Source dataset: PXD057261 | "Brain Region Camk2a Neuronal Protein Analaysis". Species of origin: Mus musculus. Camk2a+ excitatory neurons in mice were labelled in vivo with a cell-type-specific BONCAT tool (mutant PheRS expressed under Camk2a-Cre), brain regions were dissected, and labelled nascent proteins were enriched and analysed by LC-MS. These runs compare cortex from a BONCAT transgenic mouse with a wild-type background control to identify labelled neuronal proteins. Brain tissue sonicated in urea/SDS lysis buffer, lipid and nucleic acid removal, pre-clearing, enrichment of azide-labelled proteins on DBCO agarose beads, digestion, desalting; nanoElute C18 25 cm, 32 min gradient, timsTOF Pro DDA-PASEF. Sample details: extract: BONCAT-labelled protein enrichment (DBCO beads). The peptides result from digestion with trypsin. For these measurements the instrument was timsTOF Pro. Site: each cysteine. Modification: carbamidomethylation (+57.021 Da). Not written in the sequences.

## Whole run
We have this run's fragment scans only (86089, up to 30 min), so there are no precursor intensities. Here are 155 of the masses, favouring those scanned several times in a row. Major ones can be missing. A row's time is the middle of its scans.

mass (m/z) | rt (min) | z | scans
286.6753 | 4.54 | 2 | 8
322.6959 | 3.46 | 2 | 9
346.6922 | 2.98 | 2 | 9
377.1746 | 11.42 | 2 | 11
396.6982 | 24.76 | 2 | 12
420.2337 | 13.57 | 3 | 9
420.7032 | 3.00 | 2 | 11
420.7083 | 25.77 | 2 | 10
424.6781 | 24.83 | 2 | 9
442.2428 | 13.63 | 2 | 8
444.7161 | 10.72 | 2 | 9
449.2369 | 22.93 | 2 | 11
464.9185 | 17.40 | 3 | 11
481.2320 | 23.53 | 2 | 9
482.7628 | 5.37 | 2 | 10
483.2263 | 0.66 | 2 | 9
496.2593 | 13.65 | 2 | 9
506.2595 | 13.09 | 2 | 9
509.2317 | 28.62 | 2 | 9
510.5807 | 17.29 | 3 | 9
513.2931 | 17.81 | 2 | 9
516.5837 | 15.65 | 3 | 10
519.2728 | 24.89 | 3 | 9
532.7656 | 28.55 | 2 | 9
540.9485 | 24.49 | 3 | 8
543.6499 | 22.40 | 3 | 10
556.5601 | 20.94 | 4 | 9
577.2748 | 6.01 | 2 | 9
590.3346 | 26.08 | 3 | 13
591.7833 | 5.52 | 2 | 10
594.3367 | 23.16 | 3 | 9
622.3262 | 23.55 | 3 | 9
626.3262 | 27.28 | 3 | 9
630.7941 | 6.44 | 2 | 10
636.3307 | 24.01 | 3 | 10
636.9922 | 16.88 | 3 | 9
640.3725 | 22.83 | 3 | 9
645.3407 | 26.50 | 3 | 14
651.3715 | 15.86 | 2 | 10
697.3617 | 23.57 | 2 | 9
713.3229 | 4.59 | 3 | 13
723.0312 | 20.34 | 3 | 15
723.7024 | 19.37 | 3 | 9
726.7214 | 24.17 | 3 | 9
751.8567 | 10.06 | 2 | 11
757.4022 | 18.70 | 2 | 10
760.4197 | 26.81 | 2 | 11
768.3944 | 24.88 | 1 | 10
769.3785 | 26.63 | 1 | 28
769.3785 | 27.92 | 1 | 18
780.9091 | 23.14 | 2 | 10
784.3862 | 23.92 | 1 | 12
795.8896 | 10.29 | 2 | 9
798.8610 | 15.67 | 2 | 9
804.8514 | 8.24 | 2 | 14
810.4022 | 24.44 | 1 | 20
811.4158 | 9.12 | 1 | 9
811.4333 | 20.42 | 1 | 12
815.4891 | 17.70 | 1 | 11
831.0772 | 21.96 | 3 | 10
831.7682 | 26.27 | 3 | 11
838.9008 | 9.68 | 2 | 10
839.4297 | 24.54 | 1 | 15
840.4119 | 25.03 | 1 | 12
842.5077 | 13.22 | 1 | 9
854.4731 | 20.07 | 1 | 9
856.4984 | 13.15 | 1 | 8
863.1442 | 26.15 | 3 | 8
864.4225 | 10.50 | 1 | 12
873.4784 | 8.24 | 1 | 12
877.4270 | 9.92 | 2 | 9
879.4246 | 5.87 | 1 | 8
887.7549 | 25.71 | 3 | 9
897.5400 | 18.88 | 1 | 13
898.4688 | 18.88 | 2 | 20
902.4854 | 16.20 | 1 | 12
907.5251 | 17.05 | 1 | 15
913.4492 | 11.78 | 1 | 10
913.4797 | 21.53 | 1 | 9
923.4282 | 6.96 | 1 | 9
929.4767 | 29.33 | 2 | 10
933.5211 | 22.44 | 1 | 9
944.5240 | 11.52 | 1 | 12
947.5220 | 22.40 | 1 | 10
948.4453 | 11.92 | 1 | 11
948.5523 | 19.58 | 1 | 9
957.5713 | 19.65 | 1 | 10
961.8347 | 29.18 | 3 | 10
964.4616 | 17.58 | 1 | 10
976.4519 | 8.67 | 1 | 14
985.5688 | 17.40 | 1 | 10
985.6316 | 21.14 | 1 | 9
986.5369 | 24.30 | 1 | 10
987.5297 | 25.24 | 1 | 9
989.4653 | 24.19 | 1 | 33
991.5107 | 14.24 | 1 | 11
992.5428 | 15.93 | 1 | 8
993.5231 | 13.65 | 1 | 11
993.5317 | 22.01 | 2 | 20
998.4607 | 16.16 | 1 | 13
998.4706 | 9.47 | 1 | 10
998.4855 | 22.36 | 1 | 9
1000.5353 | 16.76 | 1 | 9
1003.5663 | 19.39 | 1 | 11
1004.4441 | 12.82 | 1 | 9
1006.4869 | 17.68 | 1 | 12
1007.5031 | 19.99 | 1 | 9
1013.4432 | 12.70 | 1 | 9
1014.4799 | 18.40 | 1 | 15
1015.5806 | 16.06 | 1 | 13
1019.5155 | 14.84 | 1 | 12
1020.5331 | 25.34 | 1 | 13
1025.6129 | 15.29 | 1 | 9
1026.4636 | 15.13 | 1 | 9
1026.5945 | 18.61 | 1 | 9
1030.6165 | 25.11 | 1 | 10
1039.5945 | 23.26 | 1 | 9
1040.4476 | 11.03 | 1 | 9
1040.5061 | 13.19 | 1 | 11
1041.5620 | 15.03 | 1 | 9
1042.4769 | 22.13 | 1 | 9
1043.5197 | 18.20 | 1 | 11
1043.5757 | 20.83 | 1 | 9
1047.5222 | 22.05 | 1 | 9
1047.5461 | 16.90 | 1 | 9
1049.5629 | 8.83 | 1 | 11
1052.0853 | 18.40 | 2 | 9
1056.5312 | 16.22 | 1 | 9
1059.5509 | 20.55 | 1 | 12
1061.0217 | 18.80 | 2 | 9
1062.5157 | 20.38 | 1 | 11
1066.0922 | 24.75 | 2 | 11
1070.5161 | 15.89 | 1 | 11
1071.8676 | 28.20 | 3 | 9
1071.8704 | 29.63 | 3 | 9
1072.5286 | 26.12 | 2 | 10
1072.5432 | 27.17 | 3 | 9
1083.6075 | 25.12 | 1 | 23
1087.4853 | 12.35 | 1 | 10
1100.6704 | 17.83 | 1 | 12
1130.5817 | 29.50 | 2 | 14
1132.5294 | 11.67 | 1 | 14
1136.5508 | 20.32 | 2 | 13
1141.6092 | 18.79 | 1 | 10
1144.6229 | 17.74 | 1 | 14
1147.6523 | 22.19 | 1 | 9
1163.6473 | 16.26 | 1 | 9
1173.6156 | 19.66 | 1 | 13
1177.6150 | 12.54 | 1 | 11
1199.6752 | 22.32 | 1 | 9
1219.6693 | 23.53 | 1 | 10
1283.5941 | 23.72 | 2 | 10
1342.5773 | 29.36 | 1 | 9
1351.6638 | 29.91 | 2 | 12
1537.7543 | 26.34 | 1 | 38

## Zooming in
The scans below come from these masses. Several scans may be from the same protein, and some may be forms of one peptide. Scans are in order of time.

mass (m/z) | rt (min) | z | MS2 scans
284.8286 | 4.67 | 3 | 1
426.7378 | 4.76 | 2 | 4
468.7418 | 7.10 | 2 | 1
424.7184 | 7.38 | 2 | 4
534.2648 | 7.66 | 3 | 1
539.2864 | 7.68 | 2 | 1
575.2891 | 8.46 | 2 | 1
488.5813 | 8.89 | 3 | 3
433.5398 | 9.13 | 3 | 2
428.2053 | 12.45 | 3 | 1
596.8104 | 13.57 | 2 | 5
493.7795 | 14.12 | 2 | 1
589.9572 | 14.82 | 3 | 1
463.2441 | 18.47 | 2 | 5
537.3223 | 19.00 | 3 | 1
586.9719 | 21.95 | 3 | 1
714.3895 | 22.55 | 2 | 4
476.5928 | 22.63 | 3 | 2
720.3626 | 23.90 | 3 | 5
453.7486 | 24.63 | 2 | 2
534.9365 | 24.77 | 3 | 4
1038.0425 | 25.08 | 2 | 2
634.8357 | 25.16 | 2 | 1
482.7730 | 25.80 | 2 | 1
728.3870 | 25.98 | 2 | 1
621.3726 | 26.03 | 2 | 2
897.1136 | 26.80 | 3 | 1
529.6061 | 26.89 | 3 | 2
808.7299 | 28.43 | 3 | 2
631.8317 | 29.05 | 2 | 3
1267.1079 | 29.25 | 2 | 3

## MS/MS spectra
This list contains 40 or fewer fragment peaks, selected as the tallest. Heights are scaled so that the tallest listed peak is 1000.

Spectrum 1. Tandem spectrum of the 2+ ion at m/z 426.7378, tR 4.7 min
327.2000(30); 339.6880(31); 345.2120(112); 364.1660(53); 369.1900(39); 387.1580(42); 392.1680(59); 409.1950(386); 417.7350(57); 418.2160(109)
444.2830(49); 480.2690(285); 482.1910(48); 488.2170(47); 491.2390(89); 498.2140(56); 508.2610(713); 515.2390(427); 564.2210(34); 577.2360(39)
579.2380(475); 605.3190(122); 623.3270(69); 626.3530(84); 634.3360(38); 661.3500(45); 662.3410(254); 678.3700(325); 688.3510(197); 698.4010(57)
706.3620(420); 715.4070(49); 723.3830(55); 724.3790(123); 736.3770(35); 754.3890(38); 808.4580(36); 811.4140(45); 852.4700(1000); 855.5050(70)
Annotation: 327.20 y3-H2O | 345.21 y3 | 392.17 b3-NH3 | 409.20 b3 | 417.74 parent-H2O^2+ | 444.28 y4 | 480.27 a4 | 491.24 b4-NH3 | 508.26 b4 | 605.32 b5 | 678.37 a6 | 688.35 b6-H2O | 706.36 b6 | 715.41 y6 | 852.47 parent
Top candidate: HRDVPTK
Certainty: confident
Other possibilities: none close
From: Phytanoyl-CoA hydroxylase-interacting protein (Phyhip, Q8K0S0)

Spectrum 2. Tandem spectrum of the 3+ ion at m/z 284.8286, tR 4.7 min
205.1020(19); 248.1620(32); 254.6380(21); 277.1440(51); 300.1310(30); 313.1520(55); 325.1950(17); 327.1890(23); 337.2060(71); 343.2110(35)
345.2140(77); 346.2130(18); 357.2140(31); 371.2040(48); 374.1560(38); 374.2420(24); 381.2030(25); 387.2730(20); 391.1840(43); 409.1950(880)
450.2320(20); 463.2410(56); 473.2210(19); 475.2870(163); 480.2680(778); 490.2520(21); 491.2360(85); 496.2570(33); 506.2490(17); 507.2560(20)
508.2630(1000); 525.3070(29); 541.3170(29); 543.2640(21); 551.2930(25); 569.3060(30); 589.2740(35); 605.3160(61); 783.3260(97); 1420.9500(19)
The same neutral mass as scan 1, in a different charge state and at about the same time. Recurring here: that scan's b3, b4, b5 and y3.
Annotation: 205.10 b3^2+ | 248.16 y2 | 254.64 b4^2+ | 277.14 b2-NH3 | 345.21 y3 | 371.20 internal RDV | 381.20 a3 | 391.18 b3-H2O | 409.20 b3 | 480.27 a4 | 490.25 b4-H2O | 491.24 b4-NH3 | 508.26 b4 | 605.32 b5
Top candidate: HRDVPTK
Certainty: probable
Other possibilities: none close
From: Phytanoyl-CoA hydroxylase-interacting protein (Phyhip, Q8K0S0)

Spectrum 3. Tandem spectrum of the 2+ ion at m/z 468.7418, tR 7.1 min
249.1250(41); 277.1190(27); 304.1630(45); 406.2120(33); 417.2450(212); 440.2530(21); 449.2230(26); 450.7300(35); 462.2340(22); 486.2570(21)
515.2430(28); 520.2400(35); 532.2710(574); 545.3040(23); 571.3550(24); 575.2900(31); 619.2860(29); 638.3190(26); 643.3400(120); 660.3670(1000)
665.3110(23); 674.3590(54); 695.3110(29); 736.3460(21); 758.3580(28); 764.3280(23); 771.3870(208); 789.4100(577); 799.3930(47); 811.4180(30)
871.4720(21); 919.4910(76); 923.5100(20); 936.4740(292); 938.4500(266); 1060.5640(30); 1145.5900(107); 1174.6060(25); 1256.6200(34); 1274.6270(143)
Annotation: 249.13 a2 | 277.12 b2 | 304.16 y2 | 417.25 y3 | 486.26 internal EKDL | 515.24 y4-NH3 | 520.24 b4 | 532.27 y4 | 643.34 y5-NH3 | 660.37 y5 | 789.41 y6 | 936.47 parent
Top candidate: FEKDLER
Certainty: confident
Other possibilities: none close
From: V-type proton ATPase subunit D (Atp6v1d, P57746)

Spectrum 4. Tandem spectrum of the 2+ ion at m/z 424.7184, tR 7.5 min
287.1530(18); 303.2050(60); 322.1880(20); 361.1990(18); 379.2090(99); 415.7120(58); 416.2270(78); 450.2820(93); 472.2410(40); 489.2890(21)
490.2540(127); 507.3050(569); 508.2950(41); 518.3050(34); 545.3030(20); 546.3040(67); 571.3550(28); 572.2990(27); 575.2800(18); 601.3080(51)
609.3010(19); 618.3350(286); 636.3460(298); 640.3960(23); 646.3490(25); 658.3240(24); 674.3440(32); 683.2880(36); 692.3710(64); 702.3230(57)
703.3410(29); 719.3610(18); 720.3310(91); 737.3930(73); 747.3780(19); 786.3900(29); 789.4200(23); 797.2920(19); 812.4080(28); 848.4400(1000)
Annotation: 361.20 internal GFR | 415.71 parent-H2O^2+ | 450.28 y3 | 507.31 y4 | 618.34 y5-H2O | 636.35 y5 | 702.32 b6 | 737.39 y6
Top candidate: (pyro)-QTEGFRK
Certainty: confident
Other possibilities: none close
From: ArfGAP with dual PH domains 1 (Adap1, E9PY16)

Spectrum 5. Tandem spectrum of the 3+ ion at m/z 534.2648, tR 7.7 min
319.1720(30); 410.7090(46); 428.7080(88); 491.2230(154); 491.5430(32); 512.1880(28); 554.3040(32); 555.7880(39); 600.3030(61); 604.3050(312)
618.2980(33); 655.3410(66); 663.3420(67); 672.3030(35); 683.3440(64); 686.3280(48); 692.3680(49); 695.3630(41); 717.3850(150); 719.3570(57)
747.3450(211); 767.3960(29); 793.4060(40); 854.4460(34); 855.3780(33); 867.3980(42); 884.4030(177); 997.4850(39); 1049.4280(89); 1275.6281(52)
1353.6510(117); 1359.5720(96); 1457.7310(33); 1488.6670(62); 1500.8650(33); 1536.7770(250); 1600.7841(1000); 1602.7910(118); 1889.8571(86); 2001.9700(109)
Annotation: 319.17 y3 | 491.22 y5 | 554.30 b5-CH4SO | 555.79 b9^2+ | 604.31 y6 | 618.30 b5 | 683.34 b6-CH4SO | 717.39 y7 | 747.35 b6 | 854.45 y8 | 884.40 b7 | 997.49 b8 | 1600.78 parent
Top candidate: RVM(ox)SQEHLLGDGSR
Certainty: probable
Other possibilities: none close
From: Isoform 2 of Protein shisa-7 (Shisa7, Q8C3Q5-2) (or a close relative)

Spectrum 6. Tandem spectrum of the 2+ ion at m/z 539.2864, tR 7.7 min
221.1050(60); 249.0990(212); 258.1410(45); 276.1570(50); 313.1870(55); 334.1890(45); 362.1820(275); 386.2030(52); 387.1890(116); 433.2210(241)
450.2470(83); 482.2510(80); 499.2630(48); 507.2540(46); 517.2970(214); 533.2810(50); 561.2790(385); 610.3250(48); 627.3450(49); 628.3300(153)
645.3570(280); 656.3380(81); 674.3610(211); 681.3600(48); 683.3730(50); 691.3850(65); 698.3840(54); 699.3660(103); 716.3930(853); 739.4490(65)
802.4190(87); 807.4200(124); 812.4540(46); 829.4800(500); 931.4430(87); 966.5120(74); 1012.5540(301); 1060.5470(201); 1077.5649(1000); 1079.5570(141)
Annotation: 221.11 a2 | 249.10 b2 | 258.14 y2-H2O | 276.16 y2 | 313.19 internal LAQ | 334.19 a3 | 362.18 b3 | 386.20 y3-H2O | 387.19 y3-NH3 | 433.22 b4 | 450.25 internal HLAQ | 517.30 y4 | 533.28 a5 | 561.28 b5 | 627.35 y5-H2O | 628.33 y5-NH3 | 645.36 y5 | 674.36 b6 | 698.38 y6-H2O | 699.37 y6-NH3 | 716.39 y6 | 802.42 b7 | 812.45 y7-NH3 | 829.48 y7 | 1077.56 parent
Top candidate: (pyro)-EHLAQLQEK
Certainty: likely
Other possibilities: none close
From: Phytanoyl-CoA hydroxylase-interacting protein (Phyhip, Q8K0S0), if the peptide is right

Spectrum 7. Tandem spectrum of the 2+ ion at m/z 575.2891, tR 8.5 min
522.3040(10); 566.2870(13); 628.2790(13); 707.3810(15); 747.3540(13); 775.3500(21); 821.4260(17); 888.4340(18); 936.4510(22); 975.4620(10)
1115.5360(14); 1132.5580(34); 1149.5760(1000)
Annotation: 522.30 y4 | 566.29 parent-H2O^2+ | 628.28 b6 | 707.38 y6 | 747.35 a7 | 775.35 b7 | 821.43 y7 | 888.43 b8 | 936.45 y8 | 975.46 b9 | 1149.58 parent
Top candidate: GRDNGQFLSR
Certainty: probable
Other possibilities: none close
From: ArfGAP with dual PH domains 1 (Adap1, E9PY16)

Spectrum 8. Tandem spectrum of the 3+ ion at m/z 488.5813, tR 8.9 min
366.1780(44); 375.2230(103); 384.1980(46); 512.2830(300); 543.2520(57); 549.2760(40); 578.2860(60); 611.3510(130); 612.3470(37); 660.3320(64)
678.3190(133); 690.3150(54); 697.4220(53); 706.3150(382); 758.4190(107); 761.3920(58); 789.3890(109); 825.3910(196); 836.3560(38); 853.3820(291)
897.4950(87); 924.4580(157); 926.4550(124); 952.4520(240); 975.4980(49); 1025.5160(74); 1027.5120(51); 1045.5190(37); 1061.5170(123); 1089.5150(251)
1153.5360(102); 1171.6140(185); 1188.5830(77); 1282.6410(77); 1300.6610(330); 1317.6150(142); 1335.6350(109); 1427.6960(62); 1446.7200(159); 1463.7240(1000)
Annotation: 366.18 internal HVE | 375.22 y3 | 512.28 y4 | 543.25 internal ERQE | 611.35 y5 | 678.32 a5 | 706.32 b5 | 758.42 y6 | 825.39 a6 | 836.36 b6-NH3 | 853.38 b6 | 924.46 a7 | 952.45 b7 | 1061.52 a8 | 1089.52 b8 | 1171.61 y9 | 1188.58 b9 | 1282.64 y10-H2O | 1300.66 y10 | 1317.62 b10 | 1463.72 parent
Top candidate: YERQEFVHVEK
Certainty: confident
Other possibilities: none close
From: ArfGAP with dual PH domains 1 (Adap1, E9PY16)

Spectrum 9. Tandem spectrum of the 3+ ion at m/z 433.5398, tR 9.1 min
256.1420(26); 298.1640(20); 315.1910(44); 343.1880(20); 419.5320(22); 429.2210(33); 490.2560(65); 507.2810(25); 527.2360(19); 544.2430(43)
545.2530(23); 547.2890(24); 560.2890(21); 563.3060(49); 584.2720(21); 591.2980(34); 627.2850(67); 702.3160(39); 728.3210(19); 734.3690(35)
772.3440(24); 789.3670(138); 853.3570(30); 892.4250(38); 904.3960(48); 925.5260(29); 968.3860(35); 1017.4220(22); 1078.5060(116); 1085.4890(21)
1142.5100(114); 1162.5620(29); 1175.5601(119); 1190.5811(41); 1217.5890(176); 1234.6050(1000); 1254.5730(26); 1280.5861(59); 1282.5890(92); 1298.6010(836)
Annotation: 315.19 a2 | 343.19 b2 | 429.22 y3-NH3 | 490.26 b3 | 544.24 y4-NH3 | 563.31 a4 | 591.30 b4 | 789.37 b6-CH4SO | 853.36 b6 | 892.43 y7-CH4SO | 904.40 b7-CH4SO | 968.39 b7 | 1078.51 y8-CH4SO | 1142.51 y8 | 1298.60 parent
Top candidate: RWFTM(ox)DDRR
Certainty: probable
Other possibilities: none close
From: ArfGAP with dual PH domains 1 (Adap1, E9PY16)

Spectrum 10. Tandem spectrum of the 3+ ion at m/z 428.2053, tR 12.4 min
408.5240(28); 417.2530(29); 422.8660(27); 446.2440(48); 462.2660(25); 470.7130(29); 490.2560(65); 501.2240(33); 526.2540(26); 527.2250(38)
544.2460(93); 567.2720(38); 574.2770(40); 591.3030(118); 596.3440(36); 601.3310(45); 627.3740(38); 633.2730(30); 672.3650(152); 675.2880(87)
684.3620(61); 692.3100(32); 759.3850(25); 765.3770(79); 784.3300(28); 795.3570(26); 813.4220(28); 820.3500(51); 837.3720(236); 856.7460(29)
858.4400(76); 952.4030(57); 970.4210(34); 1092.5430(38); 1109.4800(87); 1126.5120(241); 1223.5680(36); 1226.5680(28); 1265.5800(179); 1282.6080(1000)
Compared with scan 9, this peptide measures about 16.00 Da lighter. Recurring here: scan 9's b3 and b4. Moved by the same mass: scan 9's b6 to 837.37, b7 to 952.40, y8 to 1126.51.
Annotation: 446.24 y3 | 462.27 a3 | 470.71 y7^2+ | 490.26 b3 | 544.25 y4-NH3 | 574.28 b4-NH3 | 591.30 b4 | 675.29 y5-NH3 | 692.31 y5 | 820.35 b6-NH3 | 837.37 b6 | 952.40 b7 | 1109.48 y8-NH3 | 1126.51 y8 | 1282.61 parent
Top candidate: RWFTMDDRR
Certainty: probable
Other possibilities: none close
From: ArfGAP with dual PH domains 1 (Adap1, E9PY16)

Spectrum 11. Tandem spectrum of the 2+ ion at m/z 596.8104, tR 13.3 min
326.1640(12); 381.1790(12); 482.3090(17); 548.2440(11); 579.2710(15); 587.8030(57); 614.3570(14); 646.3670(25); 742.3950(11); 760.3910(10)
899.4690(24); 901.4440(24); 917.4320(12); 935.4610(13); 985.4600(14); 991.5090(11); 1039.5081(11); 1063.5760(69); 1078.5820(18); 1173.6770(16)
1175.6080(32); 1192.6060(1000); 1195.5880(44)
Annotation: 482.31 y4 | 548.24 b4 | 587.80 parent-H2O^2+ | 742.40 y6-H2O | 760.39 y6 | 899.47 y7-NH3 | 1063.58 y8 | 1192.61 parent
Top candidate: EFRDYPPLR
Certainty: probable
Other possibilities: none close
From: Very-long-chain enoyl-CoA reductase (Tecr, Q9CY27)

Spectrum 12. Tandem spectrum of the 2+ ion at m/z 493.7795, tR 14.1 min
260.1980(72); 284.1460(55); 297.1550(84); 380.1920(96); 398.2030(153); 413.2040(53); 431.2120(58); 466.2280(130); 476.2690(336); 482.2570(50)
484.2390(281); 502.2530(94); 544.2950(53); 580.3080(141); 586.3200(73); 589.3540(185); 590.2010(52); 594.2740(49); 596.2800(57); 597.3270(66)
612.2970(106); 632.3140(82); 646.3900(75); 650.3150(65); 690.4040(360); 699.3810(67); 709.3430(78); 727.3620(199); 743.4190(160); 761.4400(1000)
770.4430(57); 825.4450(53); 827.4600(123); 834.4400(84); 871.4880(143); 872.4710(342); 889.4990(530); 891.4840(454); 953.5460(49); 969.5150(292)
Annotation: 260.20 y2 | 297.16 b3 | 380.19 b4-H2O | 398.20 b4 | 431.21 internal TISE | 476.27 y4 | 580.31 b6-H2O | 589.35 y5 | 690.40 y6 | 727.36 b7 | 761.44 y7 | 871.49 y8-H2O | 872.47 y8-NH3 | 889.50 y8
Top candidate: PQATISEIK
Certainty: confident
Other possibilities: none close
From: Very-long-chain enoyl-CoA reductase (Tecr, Q9CY27)

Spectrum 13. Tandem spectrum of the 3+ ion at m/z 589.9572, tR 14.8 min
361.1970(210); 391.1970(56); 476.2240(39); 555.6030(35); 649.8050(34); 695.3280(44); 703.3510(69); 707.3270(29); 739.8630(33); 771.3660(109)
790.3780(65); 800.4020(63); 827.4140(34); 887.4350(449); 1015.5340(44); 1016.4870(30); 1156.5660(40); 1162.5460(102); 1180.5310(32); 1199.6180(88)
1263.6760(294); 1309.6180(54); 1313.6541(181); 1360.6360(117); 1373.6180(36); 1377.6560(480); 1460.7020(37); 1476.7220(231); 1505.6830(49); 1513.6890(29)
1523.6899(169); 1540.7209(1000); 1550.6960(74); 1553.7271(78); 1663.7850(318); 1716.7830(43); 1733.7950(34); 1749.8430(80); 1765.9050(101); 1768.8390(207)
Annotation: 361.20 y2 | 391.20 b3 | 476.22 y3 | 695.33 b12-H2O^2+ | 703.35 y5 | 790.38 y6 | 887.44 y7 | 1015.53 y8 | 1199.62 y10-CH4SO | 1313.65 y11-CH4SO | 1360.64 y11-NH3 | 1377.66 y11 | 1476.72 y12-CH4SO | 1523.69 y12-NH3 | 1540.72 y12
Top candidate: NLYNTM(ox)KPSNLDWR
Certainty: confident
Other possibilities: none close
From: Isoform 2 of Protein shisa-7 (Shisa7, Q8C3Q5-2)

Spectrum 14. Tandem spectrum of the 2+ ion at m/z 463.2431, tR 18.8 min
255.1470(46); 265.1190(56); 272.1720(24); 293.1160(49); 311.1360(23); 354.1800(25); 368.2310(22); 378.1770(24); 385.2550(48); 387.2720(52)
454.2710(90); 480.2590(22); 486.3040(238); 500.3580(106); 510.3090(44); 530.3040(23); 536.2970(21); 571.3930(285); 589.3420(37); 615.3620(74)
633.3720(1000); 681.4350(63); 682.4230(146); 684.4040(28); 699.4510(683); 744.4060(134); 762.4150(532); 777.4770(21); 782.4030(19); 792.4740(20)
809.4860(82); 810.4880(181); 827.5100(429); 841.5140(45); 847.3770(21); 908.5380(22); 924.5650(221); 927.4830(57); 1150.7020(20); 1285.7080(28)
Annotation: 255.15 y2-NH3 | 265.12 a2 | 272.17 y2 | 293.12 b2 | 368.23 y3-NH3 | 385.26 y3 | 486.30 y4 | 615.36 y5-H2O | 633.37 y5 | 744.41 y6-H2O | 762.42 y6
Top candidate: YEFTLPR
Certainty: confident
Other possibilities: none close
From: Isoform 2 of Protein shisa-7 (Shisa7, Q8C3Q5-2) (or a close relative)

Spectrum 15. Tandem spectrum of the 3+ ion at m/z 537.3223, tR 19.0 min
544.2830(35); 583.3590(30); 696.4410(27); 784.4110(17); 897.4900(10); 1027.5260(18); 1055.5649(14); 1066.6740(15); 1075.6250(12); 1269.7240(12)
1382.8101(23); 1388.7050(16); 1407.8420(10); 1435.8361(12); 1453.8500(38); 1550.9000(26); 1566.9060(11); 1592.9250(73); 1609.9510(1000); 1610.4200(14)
Annotation: 544.28 y5 | 583.36 b5 | 696.44 b6 | 784.41 y7-NH3 | 897.49 y8-NH3 | 1066.67 b9 | 1269.72 y11 | 1382.81 y12 | 1407.84 a13 | 1435.84 b13 | 1453.85 y13 | 1609.95 parent
Top candidate: RALLELLTRPGNTR
Certainty: confident
Other possibilities: none close
From: ArfGAP with dual PH domains 1 (Adap1, E9PY16)

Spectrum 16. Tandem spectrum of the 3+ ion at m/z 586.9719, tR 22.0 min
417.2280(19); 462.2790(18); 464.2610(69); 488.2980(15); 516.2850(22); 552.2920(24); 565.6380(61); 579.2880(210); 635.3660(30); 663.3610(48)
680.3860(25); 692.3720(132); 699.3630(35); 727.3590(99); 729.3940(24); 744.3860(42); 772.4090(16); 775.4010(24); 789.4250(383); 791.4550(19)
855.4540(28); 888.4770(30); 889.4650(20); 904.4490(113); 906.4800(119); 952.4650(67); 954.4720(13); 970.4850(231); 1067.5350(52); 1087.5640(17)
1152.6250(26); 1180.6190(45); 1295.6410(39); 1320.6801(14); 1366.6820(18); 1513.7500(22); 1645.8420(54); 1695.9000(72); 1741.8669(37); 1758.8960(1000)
Annotation: 417.23 b3 | 464.26 y4 | 565.64 parent-CH4SO^3+ | 579.29 y5 | 663.36 b5-CH4SO | 692.37 y6 | 699.36 a5 | 727.36 b5 | 789.43 y7 | 791.46 b6-CH4SO | 855.45 b6 | 904.45 y8 | 906.48 b7-CH4SO | 952.47 b7-H2O | 970.49 b7 | 1067.54 b8 | 1152.63 a9 | 1180.62 b9 | 1295.64 b10 | 1366.68 b11 | 1513.75 b12 | 1758.90 parent
Top candidate: RLM(ox)YFKDPLDAFAR
Certainty: confident
Other possibilities: none close
From: ArfGAP with dual PH domains 1 (Adap1, E9PY16)

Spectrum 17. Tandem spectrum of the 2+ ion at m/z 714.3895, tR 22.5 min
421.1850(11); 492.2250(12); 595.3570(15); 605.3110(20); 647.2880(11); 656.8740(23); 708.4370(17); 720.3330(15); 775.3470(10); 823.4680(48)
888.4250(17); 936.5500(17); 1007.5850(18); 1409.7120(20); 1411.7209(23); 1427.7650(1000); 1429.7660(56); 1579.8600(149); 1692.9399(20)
Annotation: 421.19 y3 | 492.23 y4 | 595.36 b5 | 605.31 y5 | 656.87 y11^2+ | 708.44 b6 | 720.33 y6 | 823.47 b7 | 936.55 b8 | 1007.59 b9 | 1427.77 parent
Top candidate: DRLPLLDIACNK
Certainty: probable
Other possibilities: none close
From: Phytanoyl-CoA hydroxylase-interacting protein (Phyhip, Q8K0S0)

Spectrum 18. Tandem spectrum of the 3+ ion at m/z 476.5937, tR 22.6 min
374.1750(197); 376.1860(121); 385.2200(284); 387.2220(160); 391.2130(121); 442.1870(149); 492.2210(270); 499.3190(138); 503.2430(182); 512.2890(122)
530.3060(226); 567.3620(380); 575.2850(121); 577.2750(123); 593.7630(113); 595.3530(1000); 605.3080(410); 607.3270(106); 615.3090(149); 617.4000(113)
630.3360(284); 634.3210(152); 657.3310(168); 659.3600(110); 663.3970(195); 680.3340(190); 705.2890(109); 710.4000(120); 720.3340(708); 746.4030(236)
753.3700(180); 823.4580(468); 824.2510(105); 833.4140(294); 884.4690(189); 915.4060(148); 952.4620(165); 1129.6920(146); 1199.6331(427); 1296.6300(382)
Same neutral mass as scan 17, at another charge and at about the same time. Recurring here: that scan's b5, b7, y4, y5 and y6.
Annotation: 385.22 b3 | 492.22 y4 | 567.36 a5 | 595.35 b5 | 605.31 y5 | 720.33 y6 | 823.46 b7 | 833.41 y7
Top candidate: DRLPLLDIACNK
Certainty: probable
Other possibilities: none close
From: Phytanoyl-CoA hydroxylase-interacting protein (Phyhip, Q8K0S0)

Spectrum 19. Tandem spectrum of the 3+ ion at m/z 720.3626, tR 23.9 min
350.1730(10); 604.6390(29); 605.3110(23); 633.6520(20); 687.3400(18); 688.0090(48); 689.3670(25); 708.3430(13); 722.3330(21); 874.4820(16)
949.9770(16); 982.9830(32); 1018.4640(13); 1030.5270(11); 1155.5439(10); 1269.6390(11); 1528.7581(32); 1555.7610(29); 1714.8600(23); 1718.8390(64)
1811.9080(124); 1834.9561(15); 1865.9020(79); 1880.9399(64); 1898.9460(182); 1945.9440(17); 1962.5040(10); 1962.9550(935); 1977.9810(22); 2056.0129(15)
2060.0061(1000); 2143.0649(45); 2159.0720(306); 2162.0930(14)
Annotation: 687.34 y16^3+ | 689.37 y5 | 1030.53 y16^2+ | 1555.76 y12 | 1718.84 y13 | 1865.90 y14 | 1945.94 y15-NH3 | 1962.96 y15 | 2060.01 y16 | 2159.07 parent
Top candidate: VPPFYYRPTFSDCQLLR
Certainty: probable
Other possibilities: none close
From: ArfGAP with dual PH domains 1 (Adap1, E9PY16)

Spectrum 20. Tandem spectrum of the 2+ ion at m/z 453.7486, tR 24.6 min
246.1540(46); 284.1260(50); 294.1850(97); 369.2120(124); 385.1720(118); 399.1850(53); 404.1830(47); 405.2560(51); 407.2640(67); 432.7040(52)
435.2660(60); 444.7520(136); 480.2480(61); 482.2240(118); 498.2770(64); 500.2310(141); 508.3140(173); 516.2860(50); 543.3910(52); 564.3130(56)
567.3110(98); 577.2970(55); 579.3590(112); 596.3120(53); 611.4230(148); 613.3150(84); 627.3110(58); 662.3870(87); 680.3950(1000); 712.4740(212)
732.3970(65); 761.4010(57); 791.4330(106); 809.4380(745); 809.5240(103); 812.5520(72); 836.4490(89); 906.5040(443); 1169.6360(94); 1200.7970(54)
Annotation: 294.19 y2 | 399.19 b4 | 407.26 y3 | 444.75 parent-H2O^2+ | 482.22 b5-H2O | 500.23 b5 | 508.31 y4 | 579.36 y5 | 613.32 b6 | 662.39 y6-H2O | 680.40 y6 | 791.43 y7-H2O | 809.44 y7
Top candidate: PETATLFK
Certainty: confident
Other possibilities: none close
From: Phosphatidylinositol 3-kinase catalytic subunit type 3 (Pik3c3, Q6PF93)

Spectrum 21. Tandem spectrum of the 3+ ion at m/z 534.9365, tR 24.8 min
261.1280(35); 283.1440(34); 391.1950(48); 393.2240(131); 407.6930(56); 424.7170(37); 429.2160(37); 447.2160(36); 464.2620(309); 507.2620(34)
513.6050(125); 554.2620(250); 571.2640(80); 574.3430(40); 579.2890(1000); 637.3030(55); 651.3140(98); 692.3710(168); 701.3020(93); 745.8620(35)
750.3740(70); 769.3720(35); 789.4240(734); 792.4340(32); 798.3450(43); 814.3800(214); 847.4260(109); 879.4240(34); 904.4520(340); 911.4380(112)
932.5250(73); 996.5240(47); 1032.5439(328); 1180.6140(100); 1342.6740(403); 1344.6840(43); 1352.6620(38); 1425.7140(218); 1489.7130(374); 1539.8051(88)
Compared with scan 16, this peptide measures about 156.11 Da lighter. Shared peaks include scan 16's y4, y5, y6, y7 and y8. Moved by the same mass: that scan's b3 to 261.13 (b2 here), b5 to 571.26 (b4 here), b7 to 814.38 (b6 here), b8 to 911.44 (b7 here).
Annotation: 261.13 b2 | 391.20 internal FKD | 393.22 y3 | 407.69 b6^2+ | 447.22 b7-H2O^2+ | 464.26 y4 | 507.26 b4-CH4SO | 513.61 parent-CH4SO^3+ | 554.26 internal YFKD | 571.26 b4 | 579.29 y5 | 692.37 y6 | 789.42 y7 | 814.38 b6 | 904.45 y8 | 911.44 b7 | 1032.54 y9 | 1342.67 y11 | 1425.71 y12-CH4SO | 1489.71 y12
Top candidate: LM(ox)YFKDPLDAFAR
Certainty: confident
Other possibilities: none close
From: ArfGAP with dual PH domains 1 (Adap1, E9PY16)

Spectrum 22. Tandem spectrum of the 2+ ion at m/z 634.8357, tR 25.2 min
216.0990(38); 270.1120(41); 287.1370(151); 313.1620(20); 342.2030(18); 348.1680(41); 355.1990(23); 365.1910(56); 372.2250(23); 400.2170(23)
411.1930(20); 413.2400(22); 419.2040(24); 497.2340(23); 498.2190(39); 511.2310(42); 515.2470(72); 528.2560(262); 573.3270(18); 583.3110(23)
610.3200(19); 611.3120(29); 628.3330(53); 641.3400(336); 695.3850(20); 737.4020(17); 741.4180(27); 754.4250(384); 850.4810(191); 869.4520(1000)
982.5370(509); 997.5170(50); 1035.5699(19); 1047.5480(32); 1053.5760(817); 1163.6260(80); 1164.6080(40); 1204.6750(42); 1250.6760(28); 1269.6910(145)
Annotation: 355.20 b4-CH4SO | 419.20 b4 | 850.48 y7 | 997.52 y8 | 1164.61 y10-NH3
Top candidate: SALM(ox)PAQLFFK
Certainty: possible
Other possibilities: none close
From: Phosphatidylinositol 3-kinase catalytic subunit type 3 (Pik3c3, Q6PF93), if the peptide is right

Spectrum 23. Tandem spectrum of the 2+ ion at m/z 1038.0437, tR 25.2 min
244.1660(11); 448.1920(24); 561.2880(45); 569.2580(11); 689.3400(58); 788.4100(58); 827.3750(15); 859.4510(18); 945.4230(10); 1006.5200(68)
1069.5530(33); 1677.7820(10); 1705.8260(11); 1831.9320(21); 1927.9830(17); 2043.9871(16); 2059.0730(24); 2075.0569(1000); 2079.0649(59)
Annotation: 244.17 y2 | 448.19 b3 | 561.29 b4 | 689.34 b5 | 788.41 b6 | 859.45 b7 | 1006.52 b8 | 1069.55 y11 | 1831.93 b17 | 1927.98 y18 | 2075.06 parent
Top candidate: FHYLQVAFPGASDADLVPK
Certainty: probable
Other possibilities: none close
From: ArfGAP with dual PH domains 1 (Adap1, E9PY16)

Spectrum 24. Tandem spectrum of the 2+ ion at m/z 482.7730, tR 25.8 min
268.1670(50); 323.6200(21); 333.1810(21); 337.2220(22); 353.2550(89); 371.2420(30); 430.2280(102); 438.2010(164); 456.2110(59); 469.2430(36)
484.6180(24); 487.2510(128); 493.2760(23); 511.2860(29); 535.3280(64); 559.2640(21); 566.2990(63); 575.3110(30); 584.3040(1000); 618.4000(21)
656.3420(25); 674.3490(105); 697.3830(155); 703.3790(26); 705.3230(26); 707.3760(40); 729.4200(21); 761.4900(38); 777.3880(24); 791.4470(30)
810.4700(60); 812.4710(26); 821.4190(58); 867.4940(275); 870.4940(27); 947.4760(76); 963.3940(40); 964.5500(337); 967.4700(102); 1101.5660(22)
Annotation: 268.17 b3 | 333.18 y3 | 430.23 y4 | 438.20 internal PGPAD | 469.24 y5-H2O | 487.25 y5 | 535.33 b6 | 566.30 y6-H2O | 584.30 y6 | 697.38 y7 | 810.47 y8 | 867.49 y9 | 964.55 parent
Top candidate: PGLLPGPADK
Certainty: confident
Other possibilities: none close
From: Enhancer of mRNA-decapping protein 4 (Edc4, Q3UJB9)

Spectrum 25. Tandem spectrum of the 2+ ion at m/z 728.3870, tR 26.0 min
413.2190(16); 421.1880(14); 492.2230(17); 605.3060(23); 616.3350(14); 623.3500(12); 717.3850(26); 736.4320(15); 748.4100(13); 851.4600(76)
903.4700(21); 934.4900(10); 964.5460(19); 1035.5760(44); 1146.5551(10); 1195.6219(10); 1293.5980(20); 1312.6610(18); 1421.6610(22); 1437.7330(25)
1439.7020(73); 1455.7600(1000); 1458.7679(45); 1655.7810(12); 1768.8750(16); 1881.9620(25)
Against scan 17, the neutral mass is about 27.99 Da heavier. Shared peaks include scan 17's y3, y4 and y5. Moved by the same mass: that scan's b5 to 623.35, b6 to 736.43, b7 to 851.46, b8 to 964.55, b9 to 1035.58.
Annotation: 413.22 b3 | 421.19 y3 | 492.22 y4 | 605.31 y5 | 623.35 b5 | 736.43 b6 | 851.46 b7 | 964.55 b8 | 1035.58 b9 | 1195.62 b10 | 1455.76 parent
Top candidate: (fo)-DRLPLLDIACNK
Certainty: likely
Other possibilities: none close
From: Phytanoyl-CoA hydroxylase-interacting protein (Phyhip, Q8K0S0), if the peptide is right

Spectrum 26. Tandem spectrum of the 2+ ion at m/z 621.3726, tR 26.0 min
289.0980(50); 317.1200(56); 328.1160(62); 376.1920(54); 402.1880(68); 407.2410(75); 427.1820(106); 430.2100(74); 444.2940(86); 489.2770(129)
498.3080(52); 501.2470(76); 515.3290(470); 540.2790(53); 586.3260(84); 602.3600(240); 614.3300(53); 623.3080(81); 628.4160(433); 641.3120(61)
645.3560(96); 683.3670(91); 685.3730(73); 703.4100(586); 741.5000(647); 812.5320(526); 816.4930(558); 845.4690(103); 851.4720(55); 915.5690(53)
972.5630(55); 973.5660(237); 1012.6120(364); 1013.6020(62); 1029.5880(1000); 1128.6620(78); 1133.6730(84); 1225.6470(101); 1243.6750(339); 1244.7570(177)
Annotation: 289.10 internal GCA | 430.21 b4 | 444.29 y4 | 498.31 y5-NH3 | 501.25 b5 | 515.33 y5 | 614.33 b6 | 628.42 y6 | 741.50 y7 | 812.53 y8 | 972.56 y9 | 1029.59 y10 | 1128.66 y11
Top candidate: LVGCALLALGVR
Certainty: confident
Other possibilities: none close
From: Guided entry of tail-anchored proteins factor CAMLG (Camlg, P49070)

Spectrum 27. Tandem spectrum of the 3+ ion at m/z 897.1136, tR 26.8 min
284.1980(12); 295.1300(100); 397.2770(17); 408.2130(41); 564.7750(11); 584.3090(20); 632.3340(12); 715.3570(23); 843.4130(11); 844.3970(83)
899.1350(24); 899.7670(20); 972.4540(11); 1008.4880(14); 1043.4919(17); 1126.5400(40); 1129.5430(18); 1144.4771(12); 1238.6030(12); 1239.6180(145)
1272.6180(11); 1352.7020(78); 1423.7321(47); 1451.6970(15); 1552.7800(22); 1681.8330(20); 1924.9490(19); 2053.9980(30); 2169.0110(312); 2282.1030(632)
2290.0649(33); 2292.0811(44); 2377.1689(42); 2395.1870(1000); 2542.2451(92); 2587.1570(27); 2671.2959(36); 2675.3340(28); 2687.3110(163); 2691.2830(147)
Annotation: 295.13 y2 | 408.21 y3 | 584.31 b6 | 715.36 b7 | 844.40 b8 | 1008.49 y8 | 1126.54 b11 | 1239.62 b12 | 1352.70 b13 | 1423.73 b14 | 1552.78 b15 | 1681.83 b16 | 1924.95 b18 | 2054.00 b19 | 2169.01 b20 | 2282.10 b21 | 2377.17 b22-H2O | 2395.19 b22 | 2542.25 b23
Top candidate: RAAGEVMEPANLLAEEKDEDLLFE
Certainty: confident
Other possibilities: none close
From: V-type proton ATPase subunit D (Atp6v1d, P57746)

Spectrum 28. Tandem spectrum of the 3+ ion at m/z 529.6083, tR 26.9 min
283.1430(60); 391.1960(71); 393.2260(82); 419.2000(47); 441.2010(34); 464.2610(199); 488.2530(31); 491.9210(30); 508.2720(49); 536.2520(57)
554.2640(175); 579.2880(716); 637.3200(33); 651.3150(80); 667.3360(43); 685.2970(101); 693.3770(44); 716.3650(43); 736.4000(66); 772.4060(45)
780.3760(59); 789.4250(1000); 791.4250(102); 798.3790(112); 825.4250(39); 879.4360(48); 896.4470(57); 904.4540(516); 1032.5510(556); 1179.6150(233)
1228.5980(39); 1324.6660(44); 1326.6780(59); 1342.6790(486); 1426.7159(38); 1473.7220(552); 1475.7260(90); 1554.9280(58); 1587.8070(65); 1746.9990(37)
Against scan 21, this peptide measures about 15.98 Da lighter. Recurring here: scan 21's y3, y4, y5, y7, y8, y9 and y11. Moved by the same mass: scan 21's b6 to 798.38, y12 to 1473.72.
Annotation: 391.20 internal FKD | 393.23 y3 | 441.20 internal DPLD | 464.26 y4 | 488.25 internal FKDP | 554.26 internal YFKD | 579.29 y5 | 772.41 y7-NH3 | 780.38 b6-H2O | 789.43 y7 | 798.38 b6 | 904.45 y8 | 1032.55 y9 | 1179.62 y10 | 1324.67 y11-H2O | 1342.68 y11 | 1473.72 y12
Top candidate: LMYFKDPLDAFAR
Certainty: confident
Other possibilities: none close
From: ArfGAP with dual PH domains 1 (Adap1, E9PY16)

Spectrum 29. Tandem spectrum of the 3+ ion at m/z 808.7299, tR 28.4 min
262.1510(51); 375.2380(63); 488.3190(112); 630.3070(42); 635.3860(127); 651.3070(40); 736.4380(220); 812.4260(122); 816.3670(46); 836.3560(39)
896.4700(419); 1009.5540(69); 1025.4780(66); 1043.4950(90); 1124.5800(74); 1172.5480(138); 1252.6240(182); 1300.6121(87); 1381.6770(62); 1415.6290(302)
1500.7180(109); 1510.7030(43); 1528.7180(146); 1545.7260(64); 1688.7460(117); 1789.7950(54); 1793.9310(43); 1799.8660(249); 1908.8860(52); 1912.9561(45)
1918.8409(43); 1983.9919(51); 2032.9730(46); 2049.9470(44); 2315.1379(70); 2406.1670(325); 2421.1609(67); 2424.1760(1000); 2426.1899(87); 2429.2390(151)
Annotation: 262.15 y2 | 375.24 y3 | 488.32 y4 | 630.31 b6 | 635.39 y5 | 736.44 y6 | 816.37 b8 | 836.36 b15-NH3^2+ | 896.47 y7 | 1009.55 y8 | 1025.48 b18^2+ | 1043.50 b10 | 1124.58 y9 | 1172.55 b11 | 1252.62 y10 | 1300.61 b12 | 1381.68 y11 | 1415.63 b13 | 1500.72 a14 | 1510.70 b14-H2O | 1528.72 b14 | 1688.75 b15 | 1789.80 b16 | 1918.84 b17-H2O | 2049.95 b18 | 2424.18 parent
Top candidate: AKEVSDGENLEQDLCTFLISR
Certainty: confident
Other possibilities: none close
From: Phosphatidylinositol 3-kinase catalytic subunit type 3 (Pik3c3, Q6PF93)

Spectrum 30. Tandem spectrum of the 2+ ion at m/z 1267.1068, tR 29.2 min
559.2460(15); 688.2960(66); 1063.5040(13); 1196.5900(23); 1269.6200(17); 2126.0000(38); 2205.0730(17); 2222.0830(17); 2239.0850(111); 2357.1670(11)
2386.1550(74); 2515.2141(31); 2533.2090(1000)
Compared with scan 27, the neutral mass is about 156.12 Da lighter. Shifted by that mass: scan 27's b13 to 1196.59 (b12 here), b21 to 2126.00 (b20 here), b22 to 2239.09 (b21 here), b23 to 2386.16 (b22 here).
Annotation: 688.30 b7 | 1063.50 b20^2+ | 1196.59 b12 | 2126.00 b20 | 2205.07 y19 | 2239.09 b21 | 2386.16 b22 | 2533.21 parent
Top candidate: AAGEVMEPANLLAEEKDEDLLFE
Certainty: probable
Other possibilities: none close
From: V-type proton ATPase subunit D (Atp6v1d, P57746)

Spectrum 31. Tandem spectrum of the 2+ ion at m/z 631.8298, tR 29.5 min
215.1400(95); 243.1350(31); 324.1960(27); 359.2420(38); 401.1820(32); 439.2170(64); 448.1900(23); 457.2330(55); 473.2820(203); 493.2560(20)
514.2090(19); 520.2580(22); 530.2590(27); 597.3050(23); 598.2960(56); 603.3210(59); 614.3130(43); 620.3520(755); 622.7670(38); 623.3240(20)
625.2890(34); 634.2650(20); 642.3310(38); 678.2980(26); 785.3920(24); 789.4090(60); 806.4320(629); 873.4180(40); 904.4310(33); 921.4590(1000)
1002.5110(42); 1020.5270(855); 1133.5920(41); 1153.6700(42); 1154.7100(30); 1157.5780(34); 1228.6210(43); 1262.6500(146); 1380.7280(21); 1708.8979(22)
Annotation: 215.14 a2 | 243.14 b2 | 324.20 b3-H2O | 359.24 y3 | 401.18 internal VDW | 439.22 b4-H2O | 457.23 b4 | 473.28 y4 | 603.32 y5-NH3 | 620.35 y5 | 623.32 parent-NH3^2+ | 625.29 b5-H2O | 789.41 y6-NH3 | 806.43 y6 | 904.43 b7 | 921.46 y7 | 1002.51 y8-H2O | 1020.53 y8 | 1133.59 y9 | 1262.65 parent
Top candidate: EIVDWFNALR
Certainty: confident
Other possibilities: none close
From: ArfGAP with dual PH domains 1 (Adap1, E9PY16)

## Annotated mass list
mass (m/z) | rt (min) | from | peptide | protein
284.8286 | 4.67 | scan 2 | HRDVPTK | Phyhip
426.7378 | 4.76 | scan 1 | HRDVPTK | Phyhip
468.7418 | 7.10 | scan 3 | FEKDLER | Atp6v1d
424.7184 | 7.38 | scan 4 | (pyro)-QTEGFRK | Adap1
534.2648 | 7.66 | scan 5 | RVM(ox)SQEHLLGDGSR | Shisa7 (or a close relative)
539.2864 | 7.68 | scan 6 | (pyro)-EHLAQLQEK (uncertain) | Phyhip, if the peptide is right
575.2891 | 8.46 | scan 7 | GRDNGQFLSR | Adap1
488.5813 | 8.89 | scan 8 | YERQEFVHVEK | Adap1
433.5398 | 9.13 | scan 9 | RWFTM(ox)DDRR | Adap1
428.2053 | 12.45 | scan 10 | RWFTMDDRR | Adap1
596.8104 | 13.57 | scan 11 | EFRDYPPLR | Tecr
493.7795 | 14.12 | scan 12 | PQATISEIK | Tecr
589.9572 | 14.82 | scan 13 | NLYNTM(ox)KPSNLDWR | Shisa7
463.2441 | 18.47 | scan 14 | YEFTLPR | Shisa7 (or a close relative)
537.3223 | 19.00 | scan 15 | RALLELLTRPGNTR | Adap1
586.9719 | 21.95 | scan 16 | RLM(ox)YFKDPLDAFAR | Adap1
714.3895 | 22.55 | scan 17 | DRLPLLDIACNK | Phyhip
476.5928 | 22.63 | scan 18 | DRLPLLDIACNK | Phyhip
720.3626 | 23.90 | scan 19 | VPPFYYRPTFSDCQLLR | Adap1
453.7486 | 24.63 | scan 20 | PETATLFK | Pik3c3
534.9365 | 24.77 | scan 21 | LM(ox)YFKDPLDAFAR | Adap1
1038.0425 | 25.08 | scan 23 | FHYLQVAFPGASDADLVPK | Adap1
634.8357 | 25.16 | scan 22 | SALM(ox)PAQLFFK (uncertain) | Pik3c3, if the peptide is right
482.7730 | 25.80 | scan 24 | PGLLPGPADK | Edc4
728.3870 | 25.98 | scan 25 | (fo)-DRLPLLDIACNK (uncertain) | Phyhip, if the peptide is right
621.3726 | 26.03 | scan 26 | LVGCALLALGVR | Camlg
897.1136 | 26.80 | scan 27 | RAAGEVMEPANLLAEEKDEDLLFE | Atp6v1d
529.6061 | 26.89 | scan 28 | LMYFKDPLDAFAR | Adap1
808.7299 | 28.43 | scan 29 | AKEVSDGENLEQDLCTFLISR | Pik3c3
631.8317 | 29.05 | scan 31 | EIVDWFNALR | Adap1
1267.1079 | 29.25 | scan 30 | AAGEVMEPANLLAEEKDEDLLFE | Atp6v1d

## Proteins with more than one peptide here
- Scans 1, 2, 17 and 18: 2 peptides of Phytanoyl-CoA hydroxylase-interacting protein (Phyhip, Q8K0S0). These scans cover residues 54-60 and 252-263 of its 330 residues. Scans 6 and 25 may belong here too.
- Scans 3, 27 and 30: 3 peptides of V-type proton ATPase subunit D (Atp6v1d, P57746). These scans cover residues 216-222 and 224-247 of its 247 residues.
- Scans 4, 7, 8, 9, 10, 15, 16, 19, 21, 23, 28 and 31: 10 peptides of ArfGAP with dual PH domains 1 (Adap1, E9PY16). These scans cover residues 7-20, 89-105, 113-123, 140-149, 217-226, 230-248 and 266-294 of its 374 residues.
- Scans 5, 13 and 14: 3 peptides of Isoform 2 of Protein shisa-7 (Shisa7, Q8C3Q5-2). These scans cover residues 268-281, 385-398 and 402-408 of its 541 residues. 2 of the peptides could also come from a close relative.
- Scans 11 and 12: 2 peptides of Very-long-chain enoyl-CoA reductase (Tecr, Q9CY27). These scans cover residues 25-33 and 292-300 of its 308 residues.
- Scans 20 and 29: 2 peptides of Phosphatidylinositol 3-kinase catalytic subunit type 3 (Pik3c3, Q6PF93). These scans cover residues 462-482 and 606-613 of its 887 residues. Scan 22 may belong here too.